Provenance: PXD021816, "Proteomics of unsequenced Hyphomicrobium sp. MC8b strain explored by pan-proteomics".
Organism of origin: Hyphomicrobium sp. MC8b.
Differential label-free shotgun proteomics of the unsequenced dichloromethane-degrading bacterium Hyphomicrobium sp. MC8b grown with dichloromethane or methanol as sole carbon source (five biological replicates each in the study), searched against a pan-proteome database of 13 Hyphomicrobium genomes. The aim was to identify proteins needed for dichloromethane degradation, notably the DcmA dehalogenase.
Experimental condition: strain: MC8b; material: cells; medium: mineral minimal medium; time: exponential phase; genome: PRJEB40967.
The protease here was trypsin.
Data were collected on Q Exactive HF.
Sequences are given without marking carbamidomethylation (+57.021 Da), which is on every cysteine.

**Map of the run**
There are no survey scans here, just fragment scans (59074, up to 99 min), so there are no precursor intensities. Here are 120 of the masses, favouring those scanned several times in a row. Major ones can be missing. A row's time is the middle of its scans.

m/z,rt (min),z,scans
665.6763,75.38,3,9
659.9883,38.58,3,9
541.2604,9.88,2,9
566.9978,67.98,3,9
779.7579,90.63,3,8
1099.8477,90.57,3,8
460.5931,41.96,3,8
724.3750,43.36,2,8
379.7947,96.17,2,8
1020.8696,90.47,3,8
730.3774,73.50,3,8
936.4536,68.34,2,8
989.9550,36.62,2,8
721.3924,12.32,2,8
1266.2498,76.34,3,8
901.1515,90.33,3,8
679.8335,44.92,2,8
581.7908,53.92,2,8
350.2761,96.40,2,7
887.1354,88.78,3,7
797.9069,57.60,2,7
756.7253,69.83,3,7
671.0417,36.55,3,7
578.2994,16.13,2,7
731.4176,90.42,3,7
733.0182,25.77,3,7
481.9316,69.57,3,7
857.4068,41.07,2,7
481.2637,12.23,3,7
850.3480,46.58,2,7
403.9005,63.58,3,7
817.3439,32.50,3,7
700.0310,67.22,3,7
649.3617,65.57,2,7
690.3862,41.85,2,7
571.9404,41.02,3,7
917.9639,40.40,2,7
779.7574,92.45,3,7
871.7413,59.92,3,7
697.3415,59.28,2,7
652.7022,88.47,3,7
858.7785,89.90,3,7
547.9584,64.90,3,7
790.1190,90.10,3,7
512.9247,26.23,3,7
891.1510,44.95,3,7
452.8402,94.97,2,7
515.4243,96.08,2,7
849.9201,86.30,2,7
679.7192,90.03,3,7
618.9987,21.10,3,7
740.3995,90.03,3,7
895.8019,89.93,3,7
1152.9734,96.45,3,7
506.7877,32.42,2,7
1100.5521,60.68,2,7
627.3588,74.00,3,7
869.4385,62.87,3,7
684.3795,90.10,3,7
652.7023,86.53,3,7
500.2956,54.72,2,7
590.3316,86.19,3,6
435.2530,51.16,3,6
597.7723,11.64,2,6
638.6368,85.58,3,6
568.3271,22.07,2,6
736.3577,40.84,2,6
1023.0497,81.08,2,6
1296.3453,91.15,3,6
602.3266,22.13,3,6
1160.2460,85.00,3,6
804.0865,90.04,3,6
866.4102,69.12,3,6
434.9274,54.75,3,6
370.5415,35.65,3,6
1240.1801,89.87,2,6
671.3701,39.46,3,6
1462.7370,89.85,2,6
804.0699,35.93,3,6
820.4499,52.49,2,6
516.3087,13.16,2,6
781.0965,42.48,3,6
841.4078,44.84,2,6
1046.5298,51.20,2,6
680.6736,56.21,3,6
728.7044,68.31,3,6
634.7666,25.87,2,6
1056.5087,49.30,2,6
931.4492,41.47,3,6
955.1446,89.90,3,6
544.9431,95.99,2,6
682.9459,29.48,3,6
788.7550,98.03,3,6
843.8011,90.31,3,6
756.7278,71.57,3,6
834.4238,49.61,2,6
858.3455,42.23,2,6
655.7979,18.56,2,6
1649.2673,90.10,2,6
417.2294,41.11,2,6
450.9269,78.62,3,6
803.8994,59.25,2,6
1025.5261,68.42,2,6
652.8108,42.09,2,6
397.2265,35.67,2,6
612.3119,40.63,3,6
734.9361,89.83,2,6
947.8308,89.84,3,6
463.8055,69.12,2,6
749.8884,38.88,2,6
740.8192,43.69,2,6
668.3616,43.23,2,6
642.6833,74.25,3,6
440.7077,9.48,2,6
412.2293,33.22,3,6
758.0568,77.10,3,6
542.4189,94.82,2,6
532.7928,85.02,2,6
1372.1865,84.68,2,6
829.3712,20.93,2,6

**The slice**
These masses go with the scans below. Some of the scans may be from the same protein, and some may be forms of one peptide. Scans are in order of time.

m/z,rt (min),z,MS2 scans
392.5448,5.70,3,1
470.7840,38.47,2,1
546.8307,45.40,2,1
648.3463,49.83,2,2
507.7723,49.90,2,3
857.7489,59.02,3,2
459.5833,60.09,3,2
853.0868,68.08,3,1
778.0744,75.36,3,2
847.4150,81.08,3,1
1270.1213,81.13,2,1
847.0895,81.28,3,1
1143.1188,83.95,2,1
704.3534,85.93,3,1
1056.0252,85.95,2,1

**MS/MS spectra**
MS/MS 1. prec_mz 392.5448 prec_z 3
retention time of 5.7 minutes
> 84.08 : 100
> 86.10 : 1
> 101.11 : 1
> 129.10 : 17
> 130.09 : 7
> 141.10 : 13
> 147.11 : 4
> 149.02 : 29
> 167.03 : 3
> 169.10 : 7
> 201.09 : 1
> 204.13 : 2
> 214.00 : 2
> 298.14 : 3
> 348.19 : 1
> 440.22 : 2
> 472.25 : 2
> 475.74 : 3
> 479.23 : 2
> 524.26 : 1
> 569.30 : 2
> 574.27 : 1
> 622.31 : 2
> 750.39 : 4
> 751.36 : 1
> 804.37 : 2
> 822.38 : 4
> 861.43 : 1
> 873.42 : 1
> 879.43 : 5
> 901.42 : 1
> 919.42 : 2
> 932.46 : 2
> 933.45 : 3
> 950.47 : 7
Annotation:
84.08  K-17 immonium
101.11  a1
129.10  y1-18
130.09  y1-17
147.11  y1
204.13  y2
348.19  y4
440.22  y8^2
475.74  y9^2
524.26  y10^2
750.39  y7
861.43  y8-18
879.43  y8
932.46  y9-18
933.45  y9-17
950.47  y9
Proposed peptide: KPAEVRM[+15.9949]GSGK [very high]
Protein: Large ribosomal subunit protein uL16 (rplP, N0B7F3, Hyphomicrobium denitrificans)

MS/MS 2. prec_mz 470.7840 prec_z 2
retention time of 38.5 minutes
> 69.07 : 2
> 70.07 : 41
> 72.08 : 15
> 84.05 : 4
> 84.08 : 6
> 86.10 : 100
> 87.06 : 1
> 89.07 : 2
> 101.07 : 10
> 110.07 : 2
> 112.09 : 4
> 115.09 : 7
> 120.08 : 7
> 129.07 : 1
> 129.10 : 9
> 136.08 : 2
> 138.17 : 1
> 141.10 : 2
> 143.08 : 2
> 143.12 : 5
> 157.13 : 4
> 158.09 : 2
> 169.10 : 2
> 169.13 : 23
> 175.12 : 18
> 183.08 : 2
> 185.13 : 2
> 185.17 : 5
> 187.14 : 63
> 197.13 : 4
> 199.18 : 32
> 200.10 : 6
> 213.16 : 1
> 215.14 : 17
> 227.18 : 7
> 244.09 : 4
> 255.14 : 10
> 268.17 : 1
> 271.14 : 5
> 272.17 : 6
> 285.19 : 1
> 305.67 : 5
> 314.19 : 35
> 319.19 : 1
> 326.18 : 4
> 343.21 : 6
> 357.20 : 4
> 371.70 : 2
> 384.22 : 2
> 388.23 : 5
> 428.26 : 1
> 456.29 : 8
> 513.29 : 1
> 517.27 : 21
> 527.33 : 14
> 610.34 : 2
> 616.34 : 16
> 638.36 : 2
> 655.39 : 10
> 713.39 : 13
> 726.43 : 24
Annotation:
70.07  P immonium
84.05  Q-17 immonium
86.10  L/I immonium
101.07  Q immonium
112.09  R-17 immonium
141.10  AP-28 internal
157.13  LA-28 internal
158.09  y1-17
169.10  AP internal
175.12  y1
185.13  LA internal
187.14  a2
197.13  b2-18
200.10  AQ internal
215.14  b2
255.14  y2-17
268.17  b3-18
271.14  AQA internal
272.17  y2
343.21  y3
384.22  LAQA internal
456.29  y4
527.33  y5
638.36  y6-17
655.39  y6
726.43  y7
Proposed peptide: TLAQALAPR [very high]
Protein: NAD(P)-dependent dehydrogenase, short-chain alcohol dehydrogenase family (SAMN04488557_2153, A0A1I7NH91, Hyphomicrobium facile)

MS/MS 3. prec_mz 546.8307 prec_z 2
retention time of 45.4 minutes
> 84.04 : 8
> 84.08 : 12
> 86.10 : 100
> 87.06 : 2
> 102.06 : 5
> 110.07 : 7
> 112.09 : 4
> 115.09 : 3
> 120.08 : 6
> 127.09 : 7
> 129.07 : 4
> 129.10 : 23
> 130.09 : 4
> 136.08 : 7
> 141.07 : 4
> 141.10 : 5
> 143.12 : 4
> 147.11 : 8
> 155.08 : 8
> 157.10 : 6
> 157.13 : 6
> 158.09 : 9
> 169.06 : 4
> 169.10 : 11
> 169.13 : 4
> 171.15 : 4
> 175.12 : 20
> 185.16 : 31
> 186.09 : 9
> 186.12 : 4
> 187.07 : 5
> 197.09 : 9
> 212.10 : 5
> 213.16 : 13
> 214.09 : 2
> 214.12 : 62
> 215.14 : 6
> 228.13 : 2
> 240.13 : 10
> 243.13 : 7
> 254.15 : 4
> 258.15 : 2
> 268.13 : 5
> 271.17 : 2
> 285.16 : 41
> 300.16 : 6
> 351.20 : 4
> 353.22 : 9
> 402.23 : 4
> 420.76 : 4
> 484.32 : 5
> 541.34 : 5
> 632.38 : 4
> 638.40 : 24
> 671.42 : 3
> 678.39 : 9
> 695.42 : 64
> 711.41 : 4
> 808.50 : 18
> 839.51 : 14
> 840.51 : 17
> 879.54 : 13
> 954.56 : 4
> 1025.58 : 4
Annotation:
86.10  L/I immonium
87.06  N immonium
112.09  R-17 immonium
127.09  GP-28 internal
155.08  GP internal
158.09  y1-17
175.12  y1
185.16  VL-28 internal
186.09  NA internal
186.12  a2
197.09  b2-17
212.10  GPG internal
213.16  VL internal
214.12  b2
254.15  GPV internal
268.13  b3-17
285.16  b3
351.20  PGPV internal
484.32  y4
541.34  y5
638.40  y6
678.39  y7-17
695.42  y7
808.50  y8
879.54  y9
Proposed peptide: VNAIGPGPVLR [very high]
Protein: a variant or close relative of NAD(P)-dependent dehydrogenase, short-chain alcohol dehydrogenase family (SAMN04488557_2153, A0A1I7NH91, Hyphomicrobium facile)

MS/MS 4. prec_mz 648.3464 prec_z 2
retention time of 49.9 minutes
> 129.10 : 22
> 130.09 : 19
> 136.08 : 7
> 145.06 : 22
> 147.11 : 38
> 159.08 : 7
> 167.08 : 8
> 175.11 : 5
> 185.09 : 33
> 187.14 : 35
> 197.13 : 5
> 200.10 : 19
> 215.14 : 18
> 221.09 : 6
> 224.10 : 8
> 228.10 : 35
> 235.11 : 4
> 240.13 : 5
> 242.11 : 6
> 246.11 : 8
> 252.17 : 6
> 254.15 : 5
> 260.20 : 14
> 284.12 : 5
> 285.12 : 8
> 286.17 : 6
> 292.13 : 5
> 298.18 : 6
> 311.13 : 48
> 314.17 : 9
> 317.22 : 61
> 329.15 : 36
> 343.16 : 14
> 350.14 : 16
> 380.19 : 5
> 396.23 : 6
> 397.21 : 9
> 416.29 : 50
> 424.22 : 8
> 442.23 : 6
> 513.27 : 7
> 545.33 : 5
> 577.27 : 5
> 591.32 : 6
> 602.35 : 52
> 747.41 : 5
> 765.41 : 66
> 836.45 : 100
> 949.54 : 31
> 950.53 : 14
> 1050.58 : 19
Annotation:
129.10  y1-18
130.09  y1-17
136.08  Y immonium
145.06  b2
147.11  y1
159.08  GT internal
187.14  TL-28 internal
197.13  TL-18 internal
215.14  TL internal
221.09  YG internal
228.10  b3-18
235.11  AY internal
246.11  b3
260.20  y2
286.17  TLA internal
292.13  AYG internal
317.22  y3
329.15  b4-18
343.16  GEVG internal
350.14  YGE internal
416.29  y4
442.23  b5-18
513.27  b6-18
545.33  y5
602.35  y6
747.41  y7-18
765.41  y7
836.45  y8
949.54  y9
1050.58  y10
Proposed peptide: SGTTLAYGEVGLK [very high]
Protein: Large ribosomal subunit protein uL16 (rplP, N0B7F3, Hyphomicrobium denitrificans)

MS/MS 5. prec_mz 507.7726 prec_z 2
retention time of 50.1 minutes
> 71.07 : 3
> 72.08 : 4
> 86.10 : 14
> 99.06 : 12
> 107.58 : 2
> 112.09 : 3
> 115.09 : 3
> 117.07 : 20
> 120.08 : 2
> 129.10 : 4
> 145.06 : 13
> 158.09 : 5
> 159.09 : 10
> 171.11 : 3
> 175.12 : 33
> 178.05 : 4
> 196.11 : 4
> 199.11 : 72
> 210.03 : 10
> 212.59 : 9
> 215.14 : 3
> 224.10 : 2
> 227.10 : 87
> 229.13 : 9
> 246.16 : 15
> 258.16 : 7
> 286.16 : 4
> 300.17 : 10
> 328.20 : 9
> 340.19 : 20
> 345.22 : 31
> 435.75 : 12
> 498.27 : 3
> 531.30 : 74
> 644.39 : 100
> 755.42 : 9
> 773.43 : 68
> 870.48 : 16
Annotation:
72.08  V immonium
86.10  L/I immonium
112.09  R-17 immonium
117.07  a2
145.06  b2
158.09  y1-17
159.09  W immonium
171.11  VA internal
175.12  y1
199.11  PE-28 internal
224.10  b3-18
227.10  PE internal
229.13  y2-17
246.16  y2
258.16  WV-28 internal
286.16  WV internal
300.17  LW internal
328.20  y3-17
340.19  PEL internal
345.22  y3
435.75  y7^2
531.30  y4
644.39  y5
755.42  y6-18
773.43  y6
870.48  y7
Proposed peptide: GSPELWVAR [very high]
Protein: Large ribosomal subunit protein uL16 (rplP, N0B7F3, Hyphomicrobium denitrificans)

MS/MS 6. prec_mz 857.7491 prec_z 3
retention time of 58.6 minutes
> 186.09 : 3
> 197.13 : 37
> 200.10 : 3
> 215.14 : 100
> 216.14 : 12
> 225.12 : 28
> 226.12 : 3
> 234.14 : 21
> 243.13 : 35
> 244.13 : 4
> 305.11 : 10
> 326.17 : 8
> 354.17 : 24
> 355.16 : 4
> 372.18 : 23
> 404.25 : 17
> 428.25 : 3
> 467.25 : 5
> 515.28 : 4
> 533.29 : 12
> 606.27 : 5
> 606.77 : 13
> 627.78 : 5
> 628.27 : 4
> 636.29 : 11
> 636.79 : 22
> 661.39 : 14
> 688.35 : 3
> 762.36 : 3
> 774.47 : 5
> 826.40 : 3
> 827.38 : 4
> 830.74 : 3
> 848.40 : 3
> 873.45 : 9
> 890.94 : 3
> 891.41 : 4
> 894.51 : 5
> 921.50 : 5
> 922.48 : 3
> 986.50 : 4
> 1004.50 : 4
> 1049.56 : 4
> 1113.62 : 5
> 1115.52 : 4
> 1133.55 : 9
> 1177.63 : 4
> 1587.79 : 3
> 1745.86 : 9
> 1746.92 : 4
Annotation:
200.10  AQ internal
215.14  a2
225.12  b2-18
234.14  y2
243.13  b2
354.17  b3-18
372.18  b3
404.25  y4
467.25  b4-18
515.28  y5-18
533.29  y5
661.39  y6
774.47  y7
921.50  y8
986.50  b8-18
1004.50  b8
1049.56  y9
1113.62  y11-64
1115.52  b9-18
1133.55  b9
1177.63  y11
Proposed peptide: EIELEDKFENM[+15.9949]GAQM[+15.9949]LKEVASK [very high]

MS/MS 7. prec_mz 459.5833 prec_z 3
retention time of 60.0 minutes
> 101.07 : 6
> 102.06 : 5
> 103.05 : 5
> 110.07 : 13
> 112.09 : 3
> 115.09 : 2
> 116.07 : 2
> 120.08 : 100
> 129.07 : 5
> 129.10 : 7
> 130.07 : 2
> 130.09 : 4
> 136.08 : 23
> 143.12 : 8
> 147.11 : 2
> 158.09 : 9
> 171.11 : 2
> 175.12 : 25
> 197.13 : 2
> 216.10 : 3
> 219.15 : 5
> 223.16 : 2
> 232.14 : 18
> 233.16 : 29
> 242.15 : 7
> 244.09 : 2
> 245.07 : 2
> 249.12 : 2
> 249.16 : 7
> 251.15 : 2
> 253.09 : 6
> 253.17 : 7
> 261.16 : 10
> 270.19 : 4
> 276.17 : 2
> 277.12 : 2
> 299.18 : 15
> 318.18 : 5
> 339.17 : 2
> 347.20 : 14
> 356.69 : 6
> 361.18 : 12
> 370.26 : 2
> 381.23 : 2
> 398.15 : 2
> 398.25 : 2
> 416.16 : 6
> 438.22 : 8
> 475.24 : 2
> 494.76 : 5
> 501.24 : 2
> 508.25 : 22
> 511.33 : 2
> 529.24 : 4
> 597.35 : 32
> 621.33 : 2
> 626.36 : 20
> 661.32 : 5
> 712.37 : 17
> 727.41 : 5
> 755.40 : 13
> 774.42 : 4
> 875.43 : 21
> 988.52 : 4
Annotation:
101.07  a2
110.07  H immonium
112.09  R-17 immonium
120.08  F immonium
129.07  b2
136.08  Y immonium
143.12  GL-28 internal
158.09  y1-17
171.11  GL internal
175.12  y1
223.16  HL-28 internal
233.16  LF-28 internal
242.15  b3
251.15  HL internal
253.09  DH internal
261.16  LF internal
276.17  y2
299.18  y5^2
318.18  GLF internal
347.20  y3
356.69  y6^2
416.16  YDH internal
438.22  y7^2
494.76  y8^2
529.24  LYDH internal
597.35  y5
712.37  y6
875.43  y7
988.52  y8
Proposed peptide: AGLFLYDHLATR [very high]
Protein: Glycerol-3-phosphate dehydrogenase (HYPDE_41678, N0BAJ4, Hyphomicrobium denitrificans)
Probably co-isolated: LRQLDELFEGR (3+, m/z 459.25): y2 232.14, b2 270.19, y3 361.18, b3 398.25, y4 508.25, b4 511.33, y5 621.33, b5 626.36, b6 755.40

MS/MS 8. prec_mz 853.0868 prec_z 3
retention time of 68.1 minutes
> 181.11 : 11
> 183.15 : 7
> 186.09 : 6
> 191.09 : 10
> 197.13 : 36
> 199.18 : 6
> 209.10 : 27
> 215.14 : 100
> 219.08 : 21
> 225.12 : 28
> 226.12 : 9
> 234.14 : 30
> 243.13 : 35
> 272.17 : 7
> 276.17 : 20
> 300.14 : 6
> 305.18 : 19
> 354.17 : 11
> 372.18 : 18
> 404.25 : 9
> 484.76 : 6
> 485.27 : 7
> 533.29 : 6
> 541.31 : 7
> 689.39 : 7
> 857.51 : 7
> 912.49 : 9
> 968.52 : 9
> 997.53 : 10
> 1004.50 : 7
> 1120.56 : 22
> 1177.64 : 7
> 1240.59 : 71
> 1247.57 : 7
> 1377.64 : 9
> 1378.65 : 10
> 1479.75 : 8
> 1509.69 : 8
Annotation:
215.14  a2
225.12  b2-18
234.14  y2
243.13  b2
305.18  y3
354.17  b3-18
372.18  b3
404.25  y4
485.27  b4
533.29  y5
857.51  y8-64
1004.50  b8
1177.64  y11
1247.57  b10
Proposed peptide: EIELEDKFENMGAQM[+15.9949]LKEVASK via the M+2 peak [moderate]; EIELEDKFENM[+15.9949]GAQMLKEVASK via the M+2 peak [very low]

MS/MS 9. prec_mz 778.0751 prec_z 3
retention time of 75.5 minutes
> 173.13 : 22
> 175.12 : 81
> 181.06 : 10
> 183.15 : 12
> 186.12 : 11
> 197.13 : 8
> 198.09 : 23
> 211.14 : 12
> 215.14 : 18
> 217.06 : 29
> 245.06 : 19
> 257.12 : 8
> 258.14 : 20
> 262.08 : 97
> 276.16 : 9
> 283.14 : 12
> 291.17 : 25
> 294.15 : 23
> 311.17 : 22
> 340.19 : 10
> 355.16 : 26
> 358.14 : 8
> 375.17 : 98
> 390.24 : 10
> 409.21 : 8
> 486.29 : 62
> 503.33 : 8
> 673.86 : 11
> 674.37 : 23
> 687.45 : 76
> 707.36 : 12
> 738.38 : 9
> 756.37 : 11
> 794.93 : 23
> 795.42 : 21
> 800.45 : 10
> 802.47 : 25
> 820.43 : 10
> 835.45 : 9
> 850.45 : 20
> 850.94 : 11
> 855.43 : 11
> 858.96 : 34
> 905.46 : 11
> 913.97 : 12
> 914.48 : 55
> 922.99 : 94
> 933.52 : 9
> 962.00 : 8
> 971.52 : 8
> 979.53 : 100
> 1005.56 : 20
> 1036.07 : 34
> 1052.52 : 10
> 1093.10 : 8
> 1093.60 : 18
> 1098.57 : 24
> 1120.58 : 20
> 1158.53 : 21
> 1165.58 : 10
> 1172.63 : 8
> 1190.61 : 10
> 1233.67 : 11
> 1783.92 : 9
Annotation: none made
Proposed peptide: unknown

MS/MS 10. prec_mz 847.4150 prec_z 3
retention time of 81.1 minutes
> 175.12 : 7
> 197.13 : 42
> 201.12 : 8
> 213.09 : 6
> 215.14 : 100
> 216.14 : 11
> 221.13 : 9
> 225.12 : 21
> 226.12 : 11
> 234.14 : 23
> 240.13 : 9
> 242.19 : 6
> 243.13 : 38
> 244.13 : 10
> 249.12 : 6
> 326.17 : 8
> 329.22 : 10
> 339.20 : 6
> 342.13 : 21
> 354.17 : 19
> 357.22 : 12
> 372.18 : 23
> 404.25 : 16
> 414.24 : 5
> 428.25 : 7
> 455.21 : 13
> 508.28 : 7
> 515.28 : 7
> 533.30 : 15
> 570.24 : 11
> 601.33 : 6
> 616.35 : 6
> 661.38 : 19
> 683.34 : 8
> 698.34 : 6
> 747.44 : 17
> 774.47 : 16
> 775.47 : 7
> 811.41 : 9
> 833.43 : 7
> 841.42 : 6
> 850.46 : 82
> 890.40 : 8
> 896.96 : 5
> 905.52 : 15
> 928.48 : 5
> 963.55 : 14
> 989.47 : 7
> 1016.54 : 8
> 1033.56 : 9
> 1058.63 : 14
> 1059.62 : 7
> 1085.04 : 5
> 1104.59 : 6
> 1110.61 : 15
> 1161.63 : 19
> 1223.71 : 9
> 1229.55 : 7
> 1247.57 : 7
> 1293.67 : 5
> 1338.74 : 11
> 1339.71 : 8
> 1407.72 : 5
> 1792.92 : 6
Against scan 6, this peptide measures about 31.00 Da lighter. Shared peaks include that scan's b2, b3, y2, y4, y5, y6 and y7.
Annotation:
215.14  a2
216.14  y2-18
225.12  b2-18
234.14  y2
242.19  LK internal
243.13  b2
244.13  DK internal
339.20  KEV-18 internal
354.17  b3-18
357.22  KEV internal
372.18  b3
404.25  y4
428.25  KEVA internal
508.28  y9-18^2
515.28  y5-18
533.30  y5
661.38  y6
774.47  y7
841.42  precursor-18^3
905.52  y8
1016.54  y9-17
1033.56  y9
1085.04  y19^2
1161.63  y11
1407.72  y13
Proposed peptide: EIELEDKFEN[+0.9840]MGAQMLKEVASK [moderate]; EIELEDKFENMGAQMLKEVASK via the M+1 peak [very low]

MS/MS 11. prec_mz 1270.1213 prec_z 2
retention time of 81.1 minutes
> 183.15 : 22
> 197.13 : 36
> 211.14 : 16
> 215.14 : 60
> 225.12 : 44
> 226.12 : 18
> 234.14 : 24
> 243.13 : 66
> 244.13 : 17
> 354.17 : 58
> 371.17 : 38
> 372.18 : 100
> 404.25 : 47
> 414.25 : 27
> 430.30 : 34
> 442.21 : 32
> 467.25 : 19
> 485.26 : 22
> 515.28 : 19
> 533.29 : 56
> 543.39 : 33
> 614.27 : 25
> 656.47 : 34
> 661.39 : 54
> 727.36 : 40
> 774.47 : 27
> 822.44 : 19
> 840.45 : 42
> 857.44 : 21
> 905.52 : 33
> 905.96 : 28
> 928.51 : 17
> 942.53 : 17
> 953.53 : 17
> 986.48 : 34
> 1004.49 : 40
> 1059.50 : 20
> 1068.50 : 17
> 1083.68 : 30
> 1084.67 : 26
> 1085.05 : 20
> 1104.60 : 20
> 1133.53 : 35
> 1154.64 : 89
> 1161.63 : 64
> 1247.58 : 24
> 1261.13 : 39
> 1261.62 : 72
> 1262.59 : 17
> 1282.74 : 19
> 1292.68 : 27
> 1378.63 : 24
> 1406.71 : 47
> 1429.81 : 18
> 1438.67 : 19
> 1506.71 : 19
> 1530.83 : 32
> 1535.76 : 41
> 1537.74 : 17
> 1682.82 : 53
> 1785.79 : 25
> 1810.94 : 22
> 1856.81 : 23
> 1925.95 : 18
Against scan 6, the neutral mass is about 32.00 Da lighter. Shared peaks include that scan's b3, b8, b9, y2, y4, y5, y6 and y7.
Annotation:
215.14  a2
225.12  b2-18
234.14  y2
243.13  b2
244.13  DK internal
354.17  b3-18
372.18  b3
404.25  y4
467.25  b4-18
485.26  b4
515.28  y5-18
533.29  y5
661.39  y6
774.47  y7
905.52  y8
905.96  y16^2
986.48  b8-18
1004.49  b8
1059.50  b18-18^2
1068.50  b18^2
1104.60  y10
1133.53  b9
1161.63  y11
1247.58  b10
1261.13  precursor-18^2
1261.62  precursor-17^2
1378.63  b11
1406.71  y13
1535.76  y14
1682.82  y15
1925.95  y17
Proposed peptide: EIELEDKFENMGAQMLKEVASK [very high]

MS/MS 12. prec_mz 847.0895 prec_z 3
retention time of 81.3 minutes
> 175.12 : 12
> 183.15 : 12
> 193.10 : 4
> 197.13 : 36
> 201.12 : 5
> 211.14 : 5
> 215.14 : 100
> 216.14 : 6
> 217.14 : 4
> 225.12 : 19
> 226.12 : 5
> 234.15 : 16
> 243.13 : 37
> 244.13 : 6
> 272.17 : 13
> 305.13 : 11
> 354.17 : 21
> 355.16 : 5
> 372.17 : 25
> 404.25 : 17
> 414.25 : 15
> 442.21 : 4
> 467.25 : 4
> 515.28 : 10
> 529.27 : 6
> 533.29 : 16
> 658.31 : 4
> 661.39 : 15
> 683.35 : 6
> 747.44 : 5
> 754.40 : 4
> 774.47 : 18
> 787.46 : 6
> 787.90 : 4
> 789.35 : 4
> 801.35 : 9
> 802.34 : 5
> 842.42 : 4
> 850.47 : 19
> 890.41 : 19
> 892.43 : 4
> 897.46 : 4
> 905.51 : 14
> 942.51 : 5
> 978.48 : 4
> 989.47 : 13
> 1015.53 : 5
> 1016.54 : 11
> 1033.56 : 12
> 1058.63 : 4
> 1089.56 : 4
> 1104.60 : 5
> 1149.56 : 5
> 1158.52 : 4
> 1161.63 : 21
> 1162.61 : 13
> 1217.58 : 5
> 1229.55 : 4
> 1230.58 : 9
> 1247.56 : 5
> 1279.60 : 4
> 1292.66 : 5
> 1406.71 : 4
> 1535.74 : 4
The same neutral mass as scan 11, at another charge and at about the same time. Recurring here: that scan's y5, y6, y7, y8, y10, y11, y13 and y14.
Annotation:
215.14  a2
225.12  b2-18
234.15  y2
243.13  b2
244.13  DK internal
354.17  b3-18
372.17  b3
404.25  y4
467.25  b4-18
515.28  y5-18
533.29  y5
661.39  y6
774.47  y7
897.46  y16-17^2
905.51  y8
1016.54  y9-17
1033.56  y9
1104.60  y10
1161.63  y11
1229.55  b10-18
1247.56  b10
1292.66  y12
1406.71  y13
1535.74  y14
Proposed peptide: EIELEDKFENMGAQMLKEVASK [very high]

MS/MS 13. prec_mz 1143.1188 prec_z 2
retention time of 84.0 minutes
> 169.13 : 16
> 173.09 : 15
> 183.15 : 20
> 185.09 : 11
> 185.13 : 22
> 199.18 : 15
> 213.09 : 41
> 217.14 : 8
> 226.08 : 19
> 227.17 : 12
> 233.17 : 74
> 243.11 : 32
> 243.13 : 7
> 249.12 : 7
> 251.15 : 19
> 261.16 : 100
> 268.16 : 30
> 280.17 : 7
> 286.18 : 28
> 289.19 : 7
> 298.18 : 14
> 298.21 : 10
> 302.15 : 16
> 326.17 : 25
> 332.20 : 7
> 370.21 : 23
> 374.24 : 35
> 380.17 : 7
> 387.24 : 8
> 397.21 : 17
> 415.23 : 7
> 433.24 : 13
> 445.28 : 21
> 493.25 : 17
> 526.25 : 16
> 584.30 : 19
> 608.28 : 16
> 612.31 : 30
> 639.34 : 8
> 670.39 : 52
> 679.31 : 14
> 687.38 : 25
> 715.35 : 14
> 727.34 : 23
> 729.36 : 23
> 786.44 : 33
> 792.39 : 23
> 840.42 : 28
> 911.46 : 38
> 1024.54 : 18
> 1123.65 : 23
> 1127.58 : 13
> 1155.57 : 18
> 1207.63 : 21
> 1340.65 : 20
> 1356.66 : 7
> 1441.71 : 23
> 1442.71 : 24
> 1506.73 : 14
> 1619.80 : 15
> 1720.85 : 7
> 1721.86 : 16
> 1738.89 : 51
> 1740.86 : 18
Annotation:
233.17  a2
243.11  GGQ internal
261.16  b2
268.16  LAT-18 internal
280.17  PSL-18 internal
286.18  LAT internal
298.18  PSL internal
298.21  ILA internal
370.21  y3
374.24  b3
380.17  GGQH internal
445.28  b4
584.30  PSLTGQ internal
612.31  y6
727.34  y7
840.42  y8
911.46  y9
1024.54  y10
1155.57  y11
1340.65  y13
1441.71  y14
1442.71  y14 M+1
1720.85  y17-18
1721.86  y17-17
1738.89  y17
Proposed peptide: FILATPSLTGQMIALDGGQHLT via the M+1 peak [high]
Protein: NAD(P)-dependent dehydrogenase, short-chain alcohol dehydrogenase family (SAMN04488557_2153, A0A1I7NH91, Hyphomicrobium facile)

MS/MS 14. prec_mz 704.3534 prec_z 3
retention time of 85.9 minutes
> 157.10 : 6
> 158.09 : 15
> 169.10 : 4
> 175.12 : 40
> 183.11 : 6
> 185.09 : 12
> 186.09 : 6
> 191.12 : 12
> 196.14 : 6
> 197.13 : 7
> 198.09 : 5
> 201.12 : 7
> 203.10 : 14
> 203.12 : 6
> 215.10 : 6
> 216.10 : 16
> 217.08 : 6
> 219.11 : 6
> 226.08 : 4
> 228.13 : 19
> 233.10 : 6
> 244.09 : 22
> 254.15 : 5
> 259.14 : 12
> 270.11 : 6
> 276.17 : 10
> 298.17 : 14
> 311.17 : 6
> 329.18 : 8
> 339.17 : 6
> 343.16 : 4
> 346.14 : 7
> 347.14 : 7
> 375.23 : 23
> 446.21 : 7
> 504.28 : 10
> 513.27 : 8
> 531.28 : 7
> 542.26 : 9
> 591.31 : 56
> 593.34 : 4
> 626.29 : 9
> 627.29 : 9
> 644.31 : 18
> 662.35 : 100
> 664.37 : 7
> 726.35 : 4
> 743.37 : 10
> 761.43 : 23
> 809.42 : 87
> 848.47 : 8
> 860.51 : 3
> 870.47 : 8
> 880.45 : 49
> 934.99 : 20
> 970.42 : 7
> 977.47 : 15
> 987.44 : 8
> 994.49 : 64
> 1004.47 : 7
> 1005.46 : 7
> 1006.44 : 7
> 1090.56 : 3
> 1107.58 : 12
Annotation:
158.09  y1-17
175.12  y1
183.11  VT-18 internal
185.09  TT-18 internal
186.09  NA internal
191.12  AF-28 internal
198.09  b2-18
201.12  VT internal
203.10  TT internal
215.10  VD internal
216.10  b2
217.08  SE internal
219.11  AF internal
228.13  LN internal
233.10  TM internal
244.09  DQ internal
259.14  y2-17
276.17  y2
311.17  b3-18
329.18  b3
343.16  VDQ internal
346.14  MVD internal
375.23  y3
504.28  y4
513.27  b5-18
531.28  b5
591.31  y5
644.31  b6-18
662.35  y6
743.37  b7-18
809.42  y7
880.45  y8
977.47  y9-17
987.44  b9-17
994.49  y9
1004.47  b9
1090.56  y10-17
1107.58  y10
Proposed peptide: NTITTMVDQLNAFASEVTR [moderate]

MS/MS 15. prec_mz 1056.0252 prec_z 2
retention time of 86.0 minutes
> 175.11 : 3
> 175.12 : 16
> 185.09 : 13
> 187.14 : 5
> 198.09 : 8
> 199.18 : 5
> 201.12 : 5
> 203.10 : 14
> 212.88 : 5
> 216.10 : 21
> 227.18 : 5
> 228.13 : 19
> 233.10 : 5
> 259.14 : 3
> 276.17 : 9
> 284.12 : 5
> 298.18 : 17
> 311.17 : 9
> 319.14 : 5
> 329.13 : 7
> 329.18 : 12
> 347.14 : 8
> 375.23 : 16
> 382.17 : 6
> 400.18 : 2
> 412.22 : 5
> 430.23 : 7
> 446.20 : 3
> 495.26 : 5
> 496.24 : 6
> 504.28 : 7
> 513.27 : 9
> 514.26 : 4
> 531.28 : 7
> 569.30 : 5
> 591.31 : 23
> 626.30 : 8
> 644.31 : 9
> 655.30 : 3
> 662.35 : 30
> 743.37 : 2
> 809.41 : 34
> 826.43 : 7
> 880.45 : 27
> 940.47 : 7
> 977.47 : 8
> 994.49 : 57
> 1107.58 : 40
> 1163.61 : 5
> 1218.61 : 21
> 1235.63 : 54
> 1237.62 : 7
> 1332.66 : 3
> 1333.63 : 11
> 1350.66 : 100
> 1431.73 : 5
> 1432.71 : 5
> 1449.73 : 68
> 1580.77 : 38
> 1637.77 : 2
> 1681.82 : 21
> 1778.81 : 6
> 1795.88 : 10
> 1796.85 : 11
Annotation:
175.12  y1
185.09  TT-18 internal
198.09  b2-18
201.12  VT internal
203.10  TT internal
216.10  b2
228.13  LN internal
233.10  TM internal
259.14  y2-17
276.17  y2
311.17  b3-18
329.18  b3
375.23  y3
412.22  b4-18
430.23  b4
504.28  y4
531.28  b5
591.31  y5
644.31  b6-18
662.35  y6
743.37  b7-18
809.41  y7
880.45  y8
977.47  y9-17
994.49  y9
1107.58  y10
1218.61  y11-17
1235.63  y11
1332.66  y12-18
1333.63  y12-17
1350.66  y12
1431.73  y13-18
1432.71  y13-17
1580.77  y14
1681.82  y15
Proposed peptide: NTITTMVDQLNAFASEVTR [moderate]

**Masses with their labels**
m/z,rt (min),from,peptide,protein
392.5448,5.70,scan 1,KPAEVRM[+15.9949]GSGK,rplP
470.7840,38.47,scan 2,TLAQALAPR,"NAD(P)-dependent dehydrogenase, short-chain alcohol dehydrogenase family (A0A1I7NH91)"
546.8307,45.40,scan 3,VNAIGPGPVLR,"a variant or close relative of NAD(P)-dependent dehydrogenase, short-chain alcohol dehydrogenase family (A0A1I7NH91)"
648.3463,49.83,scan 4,SGTTLAYGEVGLK,rplP
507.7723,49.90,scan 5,GSPELWVAR,rplP
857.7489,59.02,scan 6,EIELEDKFENM[+15.9949]GAQM[+15.9949]LKEVASK,-
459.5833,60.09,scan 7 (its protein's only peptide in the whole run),AGLFLYDHLATR,Glycerol-3-phosphate dehydrogenase (N0BAJ4) (rests on one peptide)
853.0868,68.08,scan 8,EIELEDKFENMGAQM[+15.9949]LKEVASK via the M+2 peak (site uncertain),-
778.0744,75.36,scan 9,unassigned,-
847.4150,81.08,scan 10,EIELEDKFEN[+0.9840]MGAQMLKEVASK (uncertain),-
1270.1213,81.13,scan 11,EIELEDKFENMGAQMLKEVASK,-
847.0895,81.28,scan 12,EIELEDKFENMGAQMLKEVASK,-
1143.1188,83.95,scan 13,FILATPSLTGQMIALDGGQHLT via the M+1 peak,"NAD(P)-dependent dehydrogenase, short-chain alcohol dehydrogenase family (A0A1I7NH91)"
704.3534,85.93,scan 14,NTITTMVDQLNAFASEVTR (uncertain),-
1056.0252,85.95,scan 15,NTITTMVDQLNAFASEVTR (uncertain),-

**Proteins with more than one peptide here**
- Scans 1, 4 and 5: 3 peptides of Large ribosomal subunit protein uL16 (rplP, N0B7F3, Hyphomicrobium denitrificans). These scans cover residues 23-35 and 77-96 of its 136 residues.
- Scans 2, 3 and 13: 3 peptides of NAD(P)-dependent dehydrogenase, short-chain alcohol dehydrogenase family (SAMN04488557_2153, A0A1I7NH91, Hyphomicrobium facile) or of its close relatives.